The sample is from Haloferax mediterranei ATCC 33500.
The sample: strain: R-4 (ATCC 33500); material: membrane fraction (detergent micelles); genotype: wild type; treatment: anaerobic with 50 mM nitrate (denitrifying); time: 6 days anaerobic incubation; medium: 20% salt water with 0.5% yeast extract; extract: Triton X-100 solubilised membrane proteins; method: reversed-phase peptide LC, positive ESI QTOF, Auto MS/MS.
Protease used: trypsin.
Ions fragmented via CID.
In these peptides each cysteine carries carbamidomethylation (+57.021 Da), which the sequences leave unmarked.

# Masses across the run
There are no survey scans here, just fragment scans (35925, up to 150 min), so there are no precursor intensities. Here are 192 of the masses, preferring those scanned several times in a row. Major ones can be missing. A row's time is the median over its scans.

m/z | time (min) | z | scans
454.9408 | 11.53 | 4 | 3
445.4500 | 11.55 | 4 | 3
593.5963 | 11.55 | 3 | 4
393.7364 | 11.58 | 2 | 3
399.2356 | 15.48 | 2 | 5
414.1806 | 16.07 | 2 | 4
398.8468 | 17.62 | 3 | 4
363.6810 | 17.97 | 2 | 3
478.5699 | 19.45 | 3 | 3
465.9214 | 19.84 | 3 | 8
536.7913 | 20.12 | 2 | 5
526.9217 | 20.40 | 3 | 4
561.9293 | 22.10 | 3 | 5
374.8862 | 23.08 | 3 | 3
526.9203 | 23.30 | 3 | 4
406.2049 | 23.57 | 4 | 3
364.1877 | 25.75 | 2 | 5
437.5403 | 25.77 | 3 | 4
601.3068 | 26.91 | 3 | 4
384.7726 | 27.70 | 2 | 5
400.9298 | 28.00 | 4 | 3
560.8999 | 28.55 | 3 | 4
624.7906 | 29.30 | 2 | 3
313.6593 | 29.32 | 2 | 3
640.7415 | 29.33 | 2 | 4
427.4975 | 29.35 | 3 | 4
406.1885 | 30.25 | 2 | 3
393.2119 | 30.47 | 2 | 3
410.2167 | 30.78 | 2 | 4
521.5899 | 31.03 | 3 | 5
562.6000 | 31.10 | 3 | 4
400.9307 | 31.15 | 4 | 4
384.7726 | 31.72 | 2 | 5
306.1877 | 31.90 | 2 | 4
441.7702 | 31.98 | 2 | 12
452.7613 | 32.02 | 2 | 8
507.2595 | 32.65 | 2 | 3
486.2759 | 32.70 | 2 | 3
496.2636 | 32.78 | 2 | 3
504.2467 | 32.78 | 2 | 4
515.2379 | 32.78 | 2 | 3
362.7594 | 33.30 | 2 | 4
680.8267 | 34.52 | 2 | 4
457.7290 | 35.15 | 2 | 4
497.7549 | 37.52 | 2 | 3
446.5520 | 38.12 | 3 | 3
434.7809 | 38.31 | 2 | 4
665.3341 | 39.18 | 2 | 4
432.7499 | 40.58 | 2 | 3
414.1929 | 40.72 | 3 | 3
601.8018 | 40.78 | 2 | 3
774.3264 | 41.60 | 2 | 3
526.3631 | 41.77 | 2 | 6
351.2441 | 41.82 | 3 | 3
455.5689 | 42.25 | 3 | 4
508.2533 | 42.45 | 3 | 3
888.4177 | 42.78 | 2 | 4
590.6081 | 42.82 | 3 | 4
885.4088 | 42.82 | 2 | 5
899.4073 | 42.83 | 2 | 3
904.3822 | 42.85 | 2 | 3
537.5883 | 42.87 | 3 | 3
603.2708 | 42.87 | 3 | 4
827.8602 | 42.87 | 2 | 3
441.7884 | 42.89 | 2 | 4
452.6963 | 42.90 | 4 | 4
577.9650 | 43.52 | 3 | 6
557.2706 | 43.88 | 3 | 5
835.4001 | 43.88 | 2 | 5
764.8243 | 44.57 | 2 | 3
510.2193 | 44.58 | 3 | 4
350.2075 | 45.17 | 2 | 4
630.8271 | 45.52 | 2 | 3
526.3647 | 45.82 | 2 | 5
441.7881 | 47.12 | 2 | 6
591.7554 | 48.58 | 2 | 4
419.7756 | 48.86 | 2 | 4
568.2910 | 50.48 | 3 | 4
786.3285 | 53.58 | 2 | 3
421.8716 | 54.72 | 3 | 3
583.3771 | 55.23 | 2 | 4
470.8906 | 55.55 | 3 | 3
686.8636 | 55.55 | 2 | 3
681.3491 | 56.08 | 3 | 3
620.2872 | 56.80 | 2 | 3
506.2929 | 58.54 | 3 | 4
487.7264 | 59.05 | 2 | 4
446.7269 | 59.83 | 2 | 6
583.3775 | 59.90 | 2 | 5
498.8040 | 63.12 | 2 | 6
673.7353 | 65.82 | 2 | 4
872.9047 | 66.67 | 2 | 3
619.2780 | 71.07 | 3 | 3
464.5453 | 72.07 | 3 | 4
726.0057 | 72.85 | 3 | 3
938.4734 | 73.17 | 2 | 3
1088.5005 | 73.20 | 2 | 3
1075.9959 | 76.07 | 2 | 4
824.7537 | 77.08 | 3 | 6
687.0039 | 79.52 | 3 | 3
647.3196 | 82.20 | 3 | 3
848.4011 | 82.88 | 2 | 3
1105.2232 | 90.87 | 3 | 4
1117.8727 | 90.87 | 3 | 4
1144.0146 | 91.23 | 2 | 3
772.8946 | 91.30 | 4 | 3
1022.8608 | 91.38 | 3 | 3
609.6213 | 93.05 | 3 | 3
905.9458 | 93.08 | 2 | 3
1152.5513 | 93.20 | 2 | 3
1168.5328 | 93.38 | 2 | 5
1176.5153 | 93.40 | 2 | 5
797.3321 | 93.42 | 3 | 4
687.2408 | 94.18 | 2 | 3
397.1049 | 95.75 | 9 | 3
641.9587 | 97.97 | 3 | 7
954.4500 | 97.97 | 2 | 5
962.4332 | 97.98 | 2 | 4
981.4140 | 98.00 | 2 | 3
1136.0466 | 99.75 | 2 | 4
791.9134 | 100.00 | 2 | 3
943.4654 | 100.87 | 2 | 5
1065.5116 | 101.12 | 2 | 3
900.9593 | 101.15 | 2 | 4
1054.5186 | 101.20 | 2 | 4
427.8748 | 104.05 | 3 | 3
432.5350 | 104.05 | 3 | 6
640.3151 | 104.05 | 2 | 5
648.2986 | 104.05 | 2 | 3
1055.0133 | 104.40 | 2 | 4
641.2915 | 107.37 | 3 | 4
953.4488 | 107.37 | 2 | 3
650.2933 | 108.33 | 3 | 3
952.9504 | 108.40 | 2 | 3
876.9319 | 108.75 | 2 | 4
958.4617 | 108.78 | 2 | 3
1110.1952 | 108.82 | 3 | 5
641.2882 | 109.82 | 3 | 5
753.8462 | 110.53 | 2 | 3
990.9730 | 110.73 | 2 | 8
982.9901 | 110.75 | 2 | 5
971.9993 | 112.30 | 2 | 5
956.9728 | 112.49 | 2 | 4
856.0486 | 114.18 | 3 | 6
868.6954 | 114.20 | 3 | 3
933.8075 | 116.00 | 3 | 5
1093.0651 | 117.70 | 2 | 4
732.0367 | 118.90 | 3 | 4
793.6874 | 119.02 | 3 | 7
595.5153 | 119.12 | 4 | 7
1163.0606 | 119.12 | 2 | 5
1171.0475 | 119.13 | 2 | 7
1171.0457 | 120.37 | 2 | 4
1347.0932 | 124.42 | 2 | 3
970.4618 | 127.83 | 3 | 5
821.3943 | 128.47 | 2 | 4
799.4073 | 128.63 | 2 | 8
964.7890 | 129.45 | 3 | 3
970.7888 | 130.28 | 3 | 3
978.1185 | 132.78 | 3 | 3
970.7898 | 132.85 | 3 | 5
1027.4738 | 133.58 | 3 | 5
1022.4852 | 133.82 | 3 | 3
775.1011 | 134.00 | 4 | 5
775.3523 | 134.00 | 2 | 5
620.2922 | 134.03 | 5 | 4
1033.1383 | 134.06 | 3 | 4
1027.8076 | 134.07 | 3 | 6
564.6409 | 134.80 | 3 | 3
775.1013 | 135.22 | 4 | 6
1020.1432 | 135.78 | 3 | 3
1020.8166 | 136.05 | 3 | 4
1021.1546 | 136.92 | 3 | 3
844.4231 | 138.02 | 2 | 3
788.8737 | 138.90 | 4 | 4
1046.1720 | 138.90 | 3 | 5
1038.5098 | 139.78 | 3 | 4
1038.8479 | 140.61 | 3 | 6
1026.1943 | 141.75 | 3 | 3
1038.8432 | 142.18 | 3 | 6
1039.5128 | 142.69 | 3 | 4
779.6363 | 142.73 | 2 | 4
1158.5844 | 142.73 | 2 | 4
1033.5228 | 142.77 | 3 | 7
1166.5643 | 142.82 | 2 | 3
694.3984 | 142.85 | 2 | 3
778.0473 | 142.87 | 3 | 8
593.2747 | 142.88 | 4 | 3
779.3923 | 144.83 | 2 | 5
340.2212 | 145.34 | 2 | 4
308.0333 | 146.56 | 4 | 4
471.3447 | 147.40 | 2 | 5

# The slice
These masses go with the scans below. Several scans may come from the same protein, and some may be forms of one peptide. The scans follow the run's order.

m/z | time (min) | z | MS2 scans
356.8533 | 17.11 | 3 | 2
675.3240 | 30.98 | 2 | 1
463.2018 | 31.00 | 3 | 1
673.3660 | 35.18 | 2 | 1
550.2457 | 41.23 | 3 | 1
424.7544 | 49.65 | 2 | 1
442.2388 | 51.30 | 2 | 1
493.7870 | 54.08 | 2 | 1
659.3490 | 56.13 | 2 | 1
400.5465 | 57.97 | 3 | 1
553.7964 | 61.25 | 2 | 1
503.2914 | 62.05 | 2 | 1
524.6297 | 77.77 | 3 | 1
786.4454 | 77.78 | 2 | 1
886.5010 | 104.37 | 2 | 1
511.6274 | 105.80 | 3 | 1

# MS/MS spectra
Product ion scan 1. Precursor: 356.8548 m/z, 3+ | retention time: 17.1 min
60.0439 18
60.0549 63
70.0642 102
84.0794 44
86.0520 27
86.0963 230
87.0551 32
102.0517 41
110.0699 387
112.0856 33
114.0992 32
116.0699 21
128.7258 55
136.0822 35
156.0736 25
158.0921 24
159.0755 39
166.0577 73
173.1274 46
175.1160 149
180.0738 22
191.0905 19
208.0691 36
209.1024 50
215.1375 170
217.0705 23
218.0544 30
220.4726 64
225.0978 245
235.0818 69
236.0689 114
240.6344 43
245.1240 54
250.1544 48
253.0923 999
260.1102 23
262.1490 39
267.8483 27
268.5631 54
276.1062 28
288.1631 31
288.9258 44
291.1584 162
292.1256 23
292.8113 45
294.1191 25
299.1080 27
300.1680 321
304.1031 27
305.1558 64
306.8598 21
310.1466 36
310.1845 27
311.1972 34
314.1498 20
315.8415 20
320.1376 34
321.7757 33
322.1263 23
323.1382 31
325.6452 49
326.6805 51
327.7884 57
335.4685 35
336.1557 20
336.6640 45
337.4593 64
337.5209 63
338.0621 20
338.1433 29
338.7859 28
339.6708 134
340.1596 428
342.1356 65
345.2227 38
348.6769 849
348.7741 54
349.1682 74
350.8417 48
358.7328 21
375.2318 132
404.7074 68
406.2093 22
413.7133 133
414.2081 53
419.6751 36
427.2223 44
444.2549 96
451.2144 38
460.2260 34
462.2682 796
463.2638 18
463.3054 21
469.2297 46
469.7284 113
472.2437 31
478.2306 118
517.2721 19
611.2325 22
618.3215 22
Peak labels:
86.0963: L/I immonium
110.0699: H immonium
112.0856: R-NH3 immonium
158.0921: y1-NH3
175.1160: y1
215.1375: a2
305.1558: b6 2+
345.2227: y3
404.7074: y8-H2O 2+
413.7133: y8 2+
469.2297: y9-H2O 2+
469.7284: y9-NH3 2+
478.2306: y9 2+
517.2721: y5
618.3215: y6
Plausible peptides:
* LEAHTGDGIR (firm)
Protein: isopentenyl-diphosphate Delta-isomerase (idi, I3R7J1)

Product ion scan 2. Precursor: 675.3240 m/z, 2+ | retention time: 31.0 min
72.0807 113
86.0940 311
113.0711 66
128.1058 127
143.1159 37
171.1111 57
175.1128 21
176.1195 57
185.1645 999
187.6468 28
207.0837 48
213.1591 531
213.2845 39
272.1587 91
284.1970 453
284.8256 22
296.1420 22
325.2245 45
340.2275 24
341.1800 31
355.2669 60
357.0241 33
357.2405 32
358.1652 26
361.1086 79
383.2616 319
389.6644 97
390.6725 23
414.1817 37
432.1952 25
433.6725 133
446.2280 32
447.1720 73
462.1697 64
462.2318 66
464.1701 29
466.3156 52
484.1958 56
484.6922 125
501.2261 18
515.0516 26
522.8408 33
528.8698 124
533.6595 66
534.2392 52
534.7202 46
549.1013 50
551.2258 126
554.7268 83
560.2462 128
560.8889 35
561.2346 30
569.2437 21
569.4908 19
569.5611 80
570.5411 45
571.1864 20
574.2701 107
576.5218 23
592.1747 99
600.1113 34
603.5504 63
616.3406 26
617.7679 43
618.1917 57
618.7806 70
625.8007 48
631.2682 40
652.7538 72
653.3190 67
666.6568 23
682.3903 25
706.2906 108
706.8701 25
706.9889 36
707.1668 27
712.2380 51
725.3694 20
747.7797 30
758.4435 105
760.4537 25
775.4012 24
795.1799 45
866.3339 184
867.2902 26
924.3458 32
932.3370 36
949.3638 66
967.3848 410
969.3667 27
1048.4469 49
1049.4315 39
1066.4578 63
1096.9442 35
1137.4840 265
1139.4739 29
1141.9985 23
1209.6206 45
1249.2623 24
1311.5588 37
Peak labels:
72.0807: V immonium
86.0940: L/I immonium
171.1111: internal AV
185.1645: a2
213.1591: b2
272.1587: internal AVT
284.1970: b3
383.2616: b4
432.1952: internal AVTC
433.6725: y7 2+
462.2318: y4
484.1958: y8 2+
560.2462: y10-H2O 2+
569.2437: y10 2+
706.2906: y6
866.3339: y7
949.3638: y8-H2O
967.3848: y8
1048.4469: y9-H2O
1049.4315: y9-NH3
1066.4578: y9
1137.4840: y10
Plausible peptides:
* VIAVTCEDTGER (firm)
Protein: Uncharacterized protein (HFX_5081, I3R9K6)

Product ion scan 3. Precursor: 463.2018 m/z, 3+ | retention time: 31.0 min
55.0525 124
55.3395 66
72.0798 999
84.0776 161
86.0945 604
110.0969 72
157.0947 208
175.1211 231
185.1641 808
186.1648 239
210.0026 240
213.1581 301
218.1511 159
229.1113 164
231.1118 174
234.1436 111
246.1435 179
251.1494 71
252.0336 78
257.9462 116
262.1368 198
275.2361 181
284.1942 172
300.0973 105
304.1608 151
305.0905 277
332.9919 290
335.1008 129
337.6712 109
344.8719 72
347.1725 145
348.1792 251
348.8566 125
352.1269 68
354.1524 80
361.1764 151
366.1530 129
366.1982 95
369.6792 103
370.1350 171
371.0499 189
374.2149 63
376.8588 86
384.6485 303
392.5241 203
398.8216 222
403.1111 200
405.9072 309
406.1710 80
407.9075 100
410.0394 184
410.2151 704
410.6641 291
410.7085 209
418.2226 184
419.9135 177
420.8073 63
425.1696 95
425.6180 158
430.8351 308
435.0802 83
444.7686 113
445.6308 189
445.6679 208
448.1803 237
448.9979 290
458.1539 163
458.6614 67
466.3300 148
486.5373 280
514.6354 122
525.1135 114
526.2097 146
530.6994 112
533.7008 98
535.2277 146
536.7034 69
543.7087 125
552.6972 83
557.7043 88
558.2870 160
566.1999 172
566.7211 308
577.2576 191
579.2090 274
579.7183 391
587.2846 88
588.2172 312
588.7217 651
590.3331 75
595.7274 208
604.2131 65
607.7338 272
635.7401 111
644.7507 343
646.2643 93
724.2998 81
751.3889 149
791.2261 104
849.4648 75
Peak labels:
72.0798: V immonium
86.0945: L/I immonium
175.1211: y1
185.1641: a2
213.1581: b2
284.1942: b3
304.1608: y2
361.1764: y3
552.6972: y9 2+
577.2576: y5
579.2090: y10-H2O 2+
588.2172: y10 2+
635.7401: y11-H2O 2+
644.7507: y11 2+
Plausible peptides:
* VIAVTCEDTGER with a calcium ion in place of two protons (+37.947 Da); the site is not settled (tentative)
Protein: Uncharacterized protein (HFX_5081, I3R9K6), if the peptide is right

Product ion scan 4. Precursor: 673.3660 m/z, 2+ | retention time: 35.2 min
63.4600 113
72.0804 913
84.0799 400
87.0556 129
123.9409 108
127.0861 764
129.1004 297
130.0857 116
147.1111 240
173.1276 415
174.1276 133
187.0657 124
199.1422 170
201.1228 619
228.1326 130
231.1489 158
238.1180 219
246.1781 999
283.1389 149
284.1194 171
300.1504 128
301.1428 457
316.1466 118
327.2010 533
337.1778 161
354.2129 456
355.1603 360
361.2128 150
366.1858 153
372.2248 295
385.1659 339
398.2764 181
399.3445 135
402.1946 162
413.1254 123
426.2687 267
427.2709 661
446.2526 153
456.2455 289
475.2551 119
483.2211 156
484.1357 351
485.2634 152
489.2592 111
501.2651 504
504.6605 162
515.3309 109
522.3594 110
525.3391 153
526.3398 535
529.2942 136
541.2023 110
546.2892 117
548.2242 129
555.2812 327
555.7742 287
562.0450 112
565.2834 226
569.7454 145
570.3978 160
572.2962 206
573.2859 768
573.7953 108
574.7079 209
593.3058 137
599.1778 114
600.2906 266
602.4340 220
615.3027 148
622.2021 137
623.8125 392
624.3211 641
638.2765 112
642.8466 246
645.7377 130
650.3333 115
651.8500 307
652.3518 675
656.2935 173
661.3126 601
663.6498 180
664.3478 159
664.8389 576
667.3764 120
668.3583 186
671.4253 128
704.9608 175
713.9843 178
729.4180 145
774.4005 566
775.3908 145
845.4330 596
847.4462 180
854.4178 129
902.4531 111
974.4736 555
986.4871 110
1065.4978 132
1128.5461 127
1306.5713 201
Peak labels: nothing assigned
Plausible peptides: no reliable match

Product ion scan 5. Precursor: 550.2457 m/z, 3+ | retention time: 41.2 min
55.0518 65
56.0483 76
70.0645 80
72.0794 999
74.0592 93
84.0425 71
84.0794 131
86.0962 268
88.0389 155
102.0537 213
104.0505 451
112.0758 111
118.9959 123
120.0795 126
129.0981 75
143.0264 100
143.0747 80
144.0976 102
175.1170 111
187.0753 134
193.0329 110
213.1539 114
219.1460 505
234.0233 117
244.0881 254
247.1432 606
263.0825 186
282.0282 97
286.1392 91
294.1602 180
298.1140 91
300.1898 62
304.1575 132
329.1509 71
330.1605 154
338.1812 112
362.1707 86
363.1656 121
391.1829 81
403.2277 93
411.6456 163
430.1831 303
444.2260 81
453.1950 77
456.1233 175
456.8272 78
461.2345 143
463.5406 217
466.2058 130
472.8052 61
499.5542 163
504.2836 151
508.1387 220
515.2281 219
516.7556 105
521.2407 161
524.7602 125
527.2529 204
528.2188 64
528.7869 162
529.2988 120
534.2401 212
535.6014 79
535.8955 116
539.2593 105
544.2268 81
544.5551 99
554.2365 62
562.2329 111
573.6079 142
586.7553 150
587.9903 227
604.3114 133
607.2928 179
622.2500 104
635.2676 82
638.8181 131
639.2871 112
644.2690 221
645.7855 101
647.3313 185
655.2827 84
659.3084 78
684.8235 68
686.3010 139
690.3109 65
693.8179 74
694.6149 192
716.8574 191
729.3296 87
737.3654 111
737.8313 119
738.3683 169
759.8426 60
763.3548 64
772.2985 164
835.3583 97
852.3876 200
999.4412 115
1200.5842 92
Peak labels: nothing assigned
Plausible peptides: unidentified

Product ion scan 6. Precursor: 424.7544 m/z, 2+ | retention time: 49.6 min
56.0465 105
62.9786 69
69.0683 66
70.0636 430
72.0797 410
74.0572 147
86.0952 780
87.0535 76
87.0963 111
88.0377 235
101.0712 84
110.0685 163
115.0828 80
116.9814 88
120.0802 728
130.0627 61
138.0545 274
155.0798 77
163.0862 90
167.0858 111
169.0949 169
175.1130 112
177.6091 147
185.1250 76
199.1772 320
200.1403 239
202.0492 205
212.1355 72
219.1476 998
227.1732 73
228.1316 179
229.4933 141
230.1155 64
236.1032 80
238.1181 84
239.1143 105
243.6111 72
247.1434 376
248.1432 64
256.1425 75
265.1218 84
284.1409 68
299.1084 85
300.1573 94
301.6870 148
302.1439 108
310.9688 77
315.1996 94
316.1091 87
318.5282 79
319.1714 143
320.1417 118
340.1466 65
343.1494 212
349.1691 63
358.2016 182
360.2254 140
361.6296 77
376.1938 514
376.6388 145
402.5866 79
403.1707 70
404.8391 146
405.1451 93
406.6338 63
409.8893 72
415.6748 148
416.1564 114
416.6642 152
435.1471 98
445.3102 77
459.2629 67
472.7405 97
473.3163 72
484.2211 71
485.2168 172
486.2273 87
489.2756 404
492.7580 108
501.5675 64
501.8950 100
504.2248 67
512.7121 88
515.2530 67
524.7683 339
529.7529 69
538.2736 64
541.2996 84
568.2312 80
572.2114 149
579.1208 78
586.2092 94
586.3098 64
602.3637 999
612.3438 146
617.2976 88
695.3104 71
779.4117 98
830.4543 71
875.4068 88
Peak labels:
72.0797: V immonium
86.0952: L/I immonium
120.0802: F immonium
219.1476: a2
247.1434: b2
301.6870: y6 2+
302.1439: y3-NH3
319.1714: y3
360.2254: b3
376.1938: y4
473.3163: b4
489.2756: y5
602.3637: y6
Plausible peptides:
* FVIIGSGR (good)
Protein: Potassium transporter Trk (trkA, I3R6U6)

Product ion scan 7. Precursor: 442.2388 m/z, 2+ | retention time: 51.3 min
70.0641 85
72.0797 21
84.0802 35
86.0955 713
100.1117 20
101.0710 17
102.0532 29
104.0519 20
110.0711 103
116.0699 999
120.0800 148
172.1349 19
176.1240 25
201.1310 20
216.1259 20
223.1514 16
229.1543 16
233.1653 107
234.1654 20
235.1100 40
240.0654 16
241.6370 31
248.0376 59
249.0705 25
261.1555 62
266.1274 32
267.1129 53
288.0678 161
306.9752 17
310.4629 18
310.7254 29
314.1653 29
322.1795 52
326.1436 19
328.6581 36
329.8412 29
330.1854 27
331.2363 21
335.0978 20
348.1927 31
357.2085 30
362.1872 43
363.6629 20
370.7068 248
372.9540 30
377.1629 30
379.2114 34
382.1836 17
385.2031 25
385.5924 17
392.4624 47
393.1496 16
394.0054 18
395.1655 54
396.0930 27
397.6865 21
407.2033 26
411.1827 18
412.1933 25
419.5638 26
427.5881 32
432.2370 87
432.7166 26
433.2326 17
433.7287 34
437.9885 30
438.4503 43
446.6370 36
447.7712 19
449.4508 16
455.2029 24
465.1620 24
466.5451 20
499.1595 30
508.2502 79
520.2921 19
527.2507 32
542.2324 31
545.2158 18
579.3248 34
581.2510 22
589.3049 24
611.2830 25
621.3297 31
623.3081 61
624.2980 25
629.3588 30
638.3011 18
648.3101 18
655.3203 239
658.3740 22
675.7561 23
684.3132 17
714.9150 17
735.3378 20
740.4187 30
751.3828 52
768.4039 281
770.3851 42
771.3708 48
Peak labels:
70.0641: P immonium
86.0955: L/I immonium
101.0710: Q immonium
102.0532: E immonium
110.0711: H immonium
116.0699: y1
120.0800: F immonium
229.1543: y2
233.1653: a2
261.1555: b2
357.2085: y3
395.1655: internal EHQ
433.2326: p-H2O 2+
433.7287: p-NH3 2+
508.2502: internal EHQL
542.2324: internal FEHQ
623.3081: y5
638.3011: b5-NH3
655.3203: b5
751.3828: b6-NH3
768.4039: b6
770.3851: y6
Plausible peptides:
* LFEHQLP (good)
Protein: Uncharacterized protein (HFX_5081, I3R9K6)

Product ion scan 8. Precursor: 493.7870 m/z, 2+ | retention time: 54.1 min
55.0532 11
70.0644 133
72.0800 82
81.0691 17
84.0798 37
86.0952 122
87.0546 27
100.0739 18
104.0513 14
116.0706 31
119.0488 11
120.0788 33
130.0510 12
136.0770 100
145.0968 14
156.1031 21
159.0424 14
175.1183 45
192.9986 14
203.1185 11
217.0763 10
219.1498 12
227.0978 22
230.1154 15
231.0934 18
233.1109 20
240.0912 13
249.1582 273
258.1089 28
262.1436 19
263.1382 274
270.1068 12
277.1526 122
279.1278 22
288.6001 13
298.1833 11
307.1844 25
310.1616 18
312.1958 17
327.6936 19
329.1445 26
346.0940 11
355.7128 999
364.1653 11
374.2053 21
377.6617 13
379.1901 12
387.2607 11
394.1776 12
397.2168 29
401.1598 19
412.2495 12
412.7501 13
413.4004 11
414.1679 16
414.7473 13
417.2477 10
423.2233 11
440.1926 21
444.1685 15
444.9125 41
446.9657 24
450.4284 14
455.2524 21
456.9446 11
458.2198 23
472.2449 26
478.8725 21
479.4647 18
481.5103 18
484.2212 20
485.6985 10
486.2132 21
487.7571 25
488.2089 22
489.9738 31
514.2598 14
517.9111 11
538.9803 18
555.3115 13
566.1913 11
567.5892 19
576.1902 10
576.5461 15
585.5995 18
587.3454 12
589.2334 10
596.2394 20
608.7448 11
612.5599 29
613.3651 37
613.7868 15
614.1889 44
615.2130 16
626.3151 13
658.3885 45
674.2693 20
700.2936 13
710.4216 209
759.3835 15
Peak labels:
70.0644: P immonium
72.0800: V immonium
86.0952: L/I immonium
136.0770: Y immonium
175.1183: y1
249.1582: a2
277.1526: b2
298.1833: y5-H2O 2+
307.1844: y5 2+
355.7128: y6 2+
374.2053: b3
412.2495: y7 2+
423.2233: internal PPEV
613.3651: y5
710.4216: y6
Plausible peptides:
* YLPPEVLR (fair)
Protein: Uncharacterized protein (HFX_5081, I3R9K6), if the peptide is right

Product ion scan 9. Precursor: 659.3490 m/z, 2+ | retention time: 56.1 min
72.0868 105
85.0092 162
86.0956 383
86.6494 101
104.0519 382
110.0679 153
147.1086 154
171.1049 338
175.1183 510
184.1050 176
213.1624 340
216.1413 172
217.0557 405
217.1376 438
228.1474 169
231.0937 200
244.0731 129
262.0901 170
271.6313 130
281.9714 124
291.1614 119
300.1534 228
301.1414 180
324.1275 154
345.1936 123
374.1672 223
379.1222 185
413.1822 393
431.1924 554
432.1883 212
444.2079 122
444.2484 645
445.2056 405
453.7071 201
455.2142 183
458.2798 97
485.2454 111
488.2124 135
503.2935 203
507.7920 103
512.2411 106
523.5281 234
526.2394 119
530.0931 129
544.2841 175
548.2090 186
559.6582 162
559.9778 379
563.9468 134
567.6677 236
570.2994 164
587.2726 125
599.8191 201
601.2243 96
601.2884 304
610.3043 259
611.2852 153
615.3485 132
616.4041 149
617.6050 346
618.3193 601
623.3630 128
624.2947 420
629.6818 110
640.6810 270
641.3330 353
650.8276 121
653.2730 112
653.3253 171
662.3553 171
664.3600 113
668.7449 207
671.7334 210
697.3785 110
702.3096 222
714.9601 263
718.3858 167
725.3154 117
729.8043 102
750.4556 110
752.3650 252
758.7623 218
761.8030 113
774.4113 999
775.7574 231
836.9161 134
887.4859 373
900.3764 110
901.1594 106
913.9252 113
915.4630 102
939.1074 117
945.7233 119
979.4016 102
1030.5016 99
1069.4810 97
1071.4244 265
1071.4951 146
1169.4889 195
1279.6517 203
Peak labels:
86.0956: L/I immonium
104.0519: M immonium
175.1183: y1
300.1534: b3
413.1822: b4-H2O
431.1924: b4
444.2484: y9 2+
544.2841: b5
601.2884: y6-NH3
618.3193: y6
650.8276: p-NH3 2+
774.4113: y8
887.4859: y9
1030.5016: b11
Plausible peptides:
* VAEMIGVGSDAIR (firm)
Protein: Aromatic-L-amino-acid decarboxylase (HFX_2597, I3R7R5)

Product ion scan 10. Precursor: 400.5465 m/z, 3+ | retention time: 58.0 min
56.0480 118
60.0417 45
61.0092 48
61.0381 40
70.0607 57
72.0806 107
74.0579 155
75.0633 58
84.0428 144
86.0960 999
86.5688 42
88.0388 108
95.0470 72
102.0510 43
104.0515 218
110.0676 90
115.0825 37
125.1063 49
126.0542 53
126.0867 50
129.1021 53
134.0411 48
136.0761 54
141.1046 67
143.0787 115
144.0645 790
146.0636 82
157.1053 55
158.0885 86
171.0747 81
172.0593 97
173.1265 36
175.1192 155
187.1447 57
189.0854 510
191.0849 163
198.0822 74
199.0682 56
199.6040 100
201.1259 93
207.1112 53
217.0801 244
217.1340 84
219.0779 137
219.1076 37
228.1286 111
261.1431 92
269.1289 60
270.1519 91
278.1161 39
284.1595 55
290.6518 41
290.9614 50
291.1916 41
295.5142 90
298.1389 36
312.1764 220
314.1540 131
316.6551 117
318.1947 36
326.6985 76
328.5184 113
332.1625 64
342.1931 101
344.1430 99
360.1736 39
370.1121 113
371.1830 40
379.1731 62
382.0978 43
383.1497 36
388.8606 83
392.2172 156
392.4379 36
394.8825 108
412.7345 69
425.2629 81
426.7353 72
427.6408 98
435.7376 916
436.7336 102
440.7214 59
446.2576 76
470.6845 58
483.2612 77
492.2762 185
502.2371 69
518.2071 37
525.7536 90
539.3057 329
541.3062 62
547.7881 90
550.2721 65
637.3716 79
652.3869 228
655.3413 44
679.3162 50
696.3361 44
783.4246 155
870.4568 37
Peak labels:
86.0960: L/I immonium
88.0388: a1
104.0515: M immonium
175.1192: y1
189.0854: a2
191.0849: internal SM-CO
199.0682: b2-H2O
217.0801: b2
219.0779: internal SM
270.1519: y4 2+
312.1764: y2
314.1540: internal LSM-H2O
326.6985: y5 2+
328.5184: y8 3+
332.1625: internal LSM
392.2172: y6 2+
425.2629: y3
426.7353: y7-H2O 2+
435.7376: y7 2+
492.2762: y8 2+
539.3057: y4
652.3869: y5
783.4246: y6
870.4568: y7
Plausible peptides:
* DTLSMLNIHR (firm)
Protein: Large ribosomal subunit protein uL30 (rpl30P, I3R7N8)

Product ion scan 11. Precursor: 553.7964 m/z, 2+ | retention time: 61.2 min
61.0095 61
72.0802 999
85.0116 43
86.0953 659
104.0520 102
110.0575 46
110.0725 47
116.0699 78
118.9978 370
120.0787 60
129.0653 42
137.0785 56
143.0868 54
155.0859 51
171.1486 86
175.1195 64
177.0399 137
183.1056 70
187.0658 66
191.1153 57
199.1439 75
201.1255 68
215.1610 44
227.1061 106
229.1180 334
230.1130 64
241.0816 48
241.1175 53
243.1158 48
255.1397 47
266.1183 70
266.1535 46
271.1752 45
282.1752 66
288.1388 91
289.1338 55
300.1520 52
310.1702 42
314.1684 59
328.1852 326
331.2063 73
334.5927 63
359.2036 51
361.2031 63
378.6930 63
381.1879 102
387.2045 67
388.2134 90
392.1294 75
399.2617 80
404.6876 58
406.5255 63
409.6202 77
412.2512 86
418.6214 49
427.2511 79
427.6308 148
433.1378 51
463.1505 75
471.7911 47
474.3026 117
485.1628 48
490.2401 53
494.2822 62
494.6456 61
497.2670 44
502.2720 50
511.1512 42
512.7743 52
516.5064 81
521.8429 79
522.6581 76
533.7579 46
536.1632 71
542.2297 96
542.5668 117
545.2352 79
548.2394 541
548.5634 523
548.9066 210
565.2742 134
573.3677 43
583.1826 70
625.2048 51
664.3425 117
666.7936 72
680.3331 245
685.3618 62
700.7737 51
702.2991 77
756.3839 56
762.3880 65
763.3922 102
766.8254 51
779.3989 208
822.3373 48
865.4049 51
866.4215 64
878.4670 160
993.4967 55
Peak labels:
72.0802: V immonium
86.0953: L/I immonium
110.0725: H immonium
116.0699: y1
201.1255: a2
227.1061: y2-NH3
229.1180: b2
300.1520: internal DAL
310.1702: b3-H2O
314.1684: internal DVV
328.1852: b3
381.1879: y3
399.2617: a4
427.2511: b4
680.3331: y6
779.3989: y7
878.4670: y8
993.4967: y9
Plausible peptides:
* IDVVDALHQP (firm)
Protein: Uncharacterized protein (HFX_5081, I3R9K6)

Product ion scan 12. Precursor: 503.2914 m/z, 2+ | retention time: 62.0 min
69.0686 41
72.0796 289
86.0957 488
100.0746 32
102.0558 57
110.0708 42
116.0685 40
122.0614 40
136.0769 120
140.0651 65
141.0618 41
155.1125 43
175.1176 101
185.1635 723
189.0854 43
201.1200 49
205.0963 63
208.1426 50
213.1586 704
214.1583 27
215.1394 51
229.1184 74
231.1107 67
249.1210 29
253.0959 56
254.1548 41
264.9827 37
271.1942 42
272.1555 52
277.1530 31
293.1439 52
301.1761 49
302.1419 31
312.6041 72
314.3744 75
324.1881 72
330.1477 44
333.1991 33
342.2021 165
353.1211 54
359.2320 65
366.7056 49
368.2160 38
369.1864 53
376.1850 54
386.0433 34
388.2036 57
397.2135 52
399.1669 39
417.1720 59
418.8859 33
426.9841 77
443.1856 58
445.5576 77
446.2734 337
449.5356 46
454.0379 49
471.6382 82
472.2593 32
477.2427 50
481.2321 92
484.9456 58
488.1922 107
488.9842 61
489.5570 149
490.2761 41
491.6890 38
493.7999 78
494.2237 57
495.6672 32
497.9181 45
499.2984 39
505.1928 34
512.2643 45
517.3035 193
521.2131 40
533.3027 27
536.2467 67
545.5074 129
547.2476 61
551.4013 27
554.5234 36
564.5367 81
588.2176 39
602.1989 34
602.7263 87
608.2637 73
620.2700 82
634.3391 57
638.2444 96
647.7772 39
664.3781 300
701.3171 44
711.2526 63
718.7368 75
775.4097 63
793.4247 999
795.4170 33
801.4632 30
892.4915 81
Peak labels:
72.0796: V immonium
86.0957: L/I immonium
102.0558: E immonium
175.1176: y1
185.1635: a2
213.1586: b2
229.1184: internal VE
324.1881: b3-H2O
342.2021: b3
376.1850: internal VEF
388.2036: y7-H2O 2+
397.2135: y7 2+
446.2734: y4
499.2984: y5-H2O
517.3035: y5
664.3781: y6
775.4097: y7-H2O
793.4247: y7
892.4915: y8
Plausible peptides:
* LVEFASLAR (firm)
Protein: Uncharacterized protein (HFX_2180, I3R6K9)

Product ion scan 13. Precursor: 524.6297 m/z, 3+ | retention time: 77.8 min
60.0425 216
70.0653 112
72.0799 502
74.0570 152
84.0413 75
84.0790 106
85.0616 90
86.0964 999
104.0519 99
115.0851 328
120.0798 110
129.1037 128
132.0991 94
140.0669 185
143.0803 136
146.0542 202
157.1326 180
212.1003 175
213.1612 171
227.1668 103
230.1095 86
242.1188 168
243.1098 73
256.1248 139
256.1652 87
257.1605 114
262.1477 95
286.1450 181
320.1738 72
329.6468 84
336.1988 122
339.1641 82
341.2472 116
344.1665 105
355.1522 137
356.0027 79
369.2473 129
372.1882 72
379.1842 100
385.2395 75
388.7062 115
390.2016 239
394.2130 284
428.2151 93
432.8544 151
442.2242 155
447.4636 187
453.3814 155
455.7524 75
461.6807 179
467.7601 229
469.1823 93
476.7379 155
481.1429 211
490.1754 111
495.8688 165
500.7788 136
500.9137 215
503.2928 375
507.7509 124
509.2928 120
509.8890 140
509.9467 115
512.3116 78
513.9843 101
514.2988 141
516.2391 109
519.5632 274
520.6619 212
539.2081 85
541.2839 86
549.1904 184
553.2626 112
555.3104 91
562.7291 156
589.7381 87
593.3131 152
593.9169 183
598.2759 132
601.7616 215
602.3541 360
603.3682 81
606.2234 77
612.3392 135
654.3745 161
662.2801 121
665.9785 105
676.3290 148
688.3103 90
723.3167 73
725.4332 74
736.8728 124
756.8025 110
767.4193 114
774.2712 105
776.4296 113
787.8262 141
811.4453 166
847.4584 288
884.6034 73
Peak labels:
72.0799: V immonium
86.0964: L/I immonium
115.0851: a2
143.0803: b2
256.1652: b3
262.1477: y2
336.1988: y6-H2O 2+
369.2473: b4
390.2016: y3
500.7788: y10-NH3 2+
503.2928: y4
509.2928: y10 2+
555.3104: b6
593.3131: y12-H2O 2+
602.3541: y5
654.3745: b7
725.4332: b8
776.4296: y7
847.4584: y8
Plausible peptides:
* AALIADVAASSVLQSR (firm)
Protein: Uncharacterized protein (HFX_5081, I3R9K6)

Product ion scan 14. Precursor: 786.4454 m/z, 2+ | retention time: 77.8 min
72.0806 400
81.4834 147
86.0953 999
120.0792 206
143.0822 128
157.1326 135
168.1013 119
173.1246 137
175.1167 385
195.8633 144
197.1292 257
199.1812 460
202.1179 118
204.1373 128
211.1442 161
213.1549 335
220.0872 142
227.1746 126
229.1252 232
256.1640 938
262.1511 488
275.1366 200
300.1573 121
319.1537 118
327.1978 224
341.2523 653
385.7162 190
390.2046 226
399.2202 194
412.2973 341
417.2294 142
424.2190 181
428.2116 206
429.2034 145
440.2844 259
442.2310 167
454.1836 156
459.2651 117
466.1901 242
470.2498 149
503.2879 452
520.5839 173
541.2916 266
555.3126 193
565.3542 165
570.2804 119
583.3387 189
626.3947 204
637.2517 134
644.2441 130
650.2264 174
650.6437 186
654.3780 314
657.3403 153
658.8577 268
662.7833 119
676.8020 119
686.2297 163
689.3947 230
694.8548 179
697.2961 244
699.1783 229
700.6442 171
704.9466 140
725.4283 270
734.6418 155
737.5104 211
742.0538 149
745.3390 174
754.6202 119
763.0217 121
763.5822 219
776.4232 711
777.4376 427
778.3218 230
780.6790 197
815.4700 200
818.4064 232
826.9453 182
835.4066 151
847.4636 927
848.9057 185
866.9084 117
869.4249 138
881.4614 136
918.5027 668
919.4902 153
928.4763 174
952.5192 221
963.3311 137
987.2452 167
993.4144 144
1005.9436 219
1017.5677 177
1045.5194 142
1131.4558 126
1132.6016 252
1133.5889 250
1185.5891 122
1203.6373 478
The same neutral mass as scan 13, in a different charge state and at about the same time. The peaks in common include that scan's b6, b7, b8, y2, y3, y4, y7 and y8.
Peak labels:
72.0806: V immonium
86.0953: L/I immonium
143.0822: b2
175.1167: y1
256.1640: b3
262.1511: y2
300.1573: internal IAD
390.2046: y3
399.2202: internal IADV
440.2844: b5
503.2879: y4
555.3126: b6
654.3780: b7
658.8577: y13 2+
689.3947: y6
725.4283: b8
776.4232: y7
777.4376: p-H2O 2+
847.4636: y8
918.5027: y9
952.5192: b11-H2O
1017.5677: y10
1132.6016: y11
1203.6373: y12
Plausible peptides:
* AALIADVAASSVLQSR (firm)
Protein: Uncharacterized protein (HFX_5081, I3R9K6)

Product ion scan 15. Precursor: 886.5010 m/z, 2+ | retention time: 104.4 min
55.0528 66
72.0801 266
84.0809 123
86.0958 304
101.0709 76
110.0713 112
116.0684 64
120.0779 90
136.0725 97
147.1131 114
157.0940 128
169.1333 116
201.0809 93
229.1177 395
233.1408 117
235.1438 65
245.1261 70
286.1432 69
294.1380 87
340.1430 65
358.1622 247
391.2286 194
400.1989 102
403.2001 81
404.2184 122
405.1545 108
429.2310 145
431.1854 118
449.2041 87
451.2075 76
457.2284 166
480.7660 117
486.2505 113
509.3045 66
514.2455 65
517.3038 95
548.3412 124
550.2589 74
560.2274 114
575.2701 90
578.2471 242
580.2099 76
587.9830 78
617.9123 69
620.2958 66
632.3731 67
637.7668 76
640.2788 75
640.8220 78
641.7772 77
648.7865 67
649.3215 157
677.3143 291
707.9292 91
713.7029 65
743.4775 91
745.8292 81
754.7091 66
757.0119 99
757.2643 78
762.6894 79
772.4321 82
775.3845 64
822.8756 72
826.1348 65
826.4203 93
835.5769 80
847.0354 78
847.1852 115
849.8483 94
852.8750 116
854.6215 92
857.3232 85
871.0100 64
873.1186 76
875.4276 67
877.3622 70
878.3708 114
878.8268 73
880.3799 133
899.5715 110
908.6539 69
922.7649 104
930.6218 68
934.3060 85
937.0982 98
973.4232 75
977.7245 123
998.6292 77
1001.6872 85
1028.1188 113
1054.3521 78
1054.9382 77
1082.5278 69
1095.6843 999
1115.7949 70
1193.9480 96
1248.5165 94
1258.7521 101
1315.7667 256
Peak labels:
72.0801: V immonium
86.0958: L/I immonium
229.1177: b2
358.1622: b3
404.2184: y4
429.2310: a4
449.2041: internal EVGY
457.2284: b4
486.2505: a5
514.2455: b5
517.3038: y5
548.3412: y11 2+
649.3215: a6
677.3143: b6
707.9292: y14 2+
743.4775: y7
772.4321: y15 2+
899.5715: y9
998.6292: y10
1095.6843: y11
1258.7521: y12
1315.7667: y13
Plausible peptides:
* VEEVGYPVGVLLLATGR (firm)
Protein: Uncharacterized protein (HFX_2180, I3R6K9)

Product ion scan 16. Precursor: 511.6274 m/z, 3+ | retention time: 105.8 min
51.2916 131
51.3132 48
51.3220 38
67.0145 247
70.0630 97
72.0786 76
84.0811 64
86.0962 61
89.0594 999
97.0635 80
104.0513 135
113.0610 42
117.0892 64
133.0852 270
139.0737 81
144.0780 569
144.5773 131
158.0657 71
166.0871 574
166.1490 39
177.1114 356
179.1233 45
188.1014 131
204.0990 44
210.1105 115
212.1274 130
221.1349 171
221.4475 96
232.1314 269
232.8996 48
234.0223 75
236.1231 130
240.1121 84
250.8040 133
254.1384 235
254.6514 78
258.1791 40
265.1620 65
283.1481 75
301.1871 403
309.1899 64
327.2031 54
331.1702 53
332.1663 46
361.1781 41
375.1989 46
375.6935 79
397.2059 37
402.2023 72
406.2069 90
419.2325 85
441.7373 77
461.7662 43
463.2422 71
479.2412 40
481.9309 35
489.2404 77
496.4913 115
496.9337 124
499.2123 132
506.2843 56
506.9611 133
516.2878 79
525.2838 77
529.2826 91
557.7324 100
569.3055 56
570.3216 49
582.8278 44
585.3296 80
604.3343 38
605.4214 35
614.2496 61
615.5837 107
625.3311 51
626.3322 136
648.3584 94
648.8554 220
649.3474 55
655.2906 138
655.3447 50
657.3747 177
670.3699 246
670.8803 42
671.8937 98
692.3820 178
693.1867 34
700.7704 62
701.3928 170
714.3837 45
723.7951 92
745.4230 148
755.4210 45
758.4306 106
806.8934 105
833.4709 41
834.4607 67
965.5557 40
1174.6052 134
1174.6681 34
Peak labels: nothing assigned
Plausible peptides: not identified

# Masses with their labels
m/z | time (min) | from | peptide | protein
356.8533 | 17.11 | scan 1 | LEAHTGDGIR | idi
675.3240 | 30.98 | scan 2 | VIAVTCEDTGER | Uncharacterized protein (I3R9K6)
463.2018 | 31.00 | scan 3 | VIAVTCEDTGER with a calcium ion in place of two protons (+37.947 Da) (unlocalised) (only a guess) | Uncharacterized protein (I3R9K6), if the peptide is right
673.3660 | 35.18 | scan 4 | no label | -
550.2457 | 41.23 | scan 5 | no label | -
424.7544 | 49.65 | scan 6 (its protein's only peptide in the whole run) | FVIIGSGR | trkA (rests on one peptide)
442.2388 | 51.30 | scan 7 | LFEHQLP | Uncharacterized protein (I3R9K6)
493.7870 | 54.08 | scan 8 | YLPPEVLR (uncertain) | Uncharacterized protein (I3R9K6), if the peptide is right
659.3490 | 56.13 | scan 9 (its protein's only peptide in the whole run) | VAEMIGVGSDAIR | Aromatic-L-amino-acid decarboxylase (I3R7R5) (rests on one peptide)
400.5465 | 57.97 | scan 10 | DTLSMLNIHR | rpl30P
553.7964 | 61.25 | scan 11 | IDVVDALHQP | Uncharacterized protein (I3R9K6)
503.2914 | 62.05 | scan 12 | LVEFASLAR | Uncharacterized protein (I3R6K9)
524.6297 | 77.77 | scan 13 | AALIADVAASSVLQSR | Uncharacterized protein (I3R9K6)
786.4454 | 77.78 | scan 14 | AALIADVAASSVLQSR | Uncharacterized protein (I3R9K6)
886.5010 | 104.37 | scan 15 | VEEVGYPVGVLLLATGR | Uncharacterized protein (I3R6K9)
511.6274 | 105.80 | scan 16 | no label | -

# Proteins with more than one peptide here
- Scans 2, 7, 11, 13 and 14: 4 peptides of Uncharacterized protein (HFX_5081, I3R9K6). These scans cover residues 3-12, 241-256 and 305-323 of its 327 residues. Scans 3 and 8 may belong here too.
- Scans 12 and 15: 2 peptides of Uncharacterized protein (HFX_2180, I3R6K9). These scans cover residues 228-253 of its 455 residues.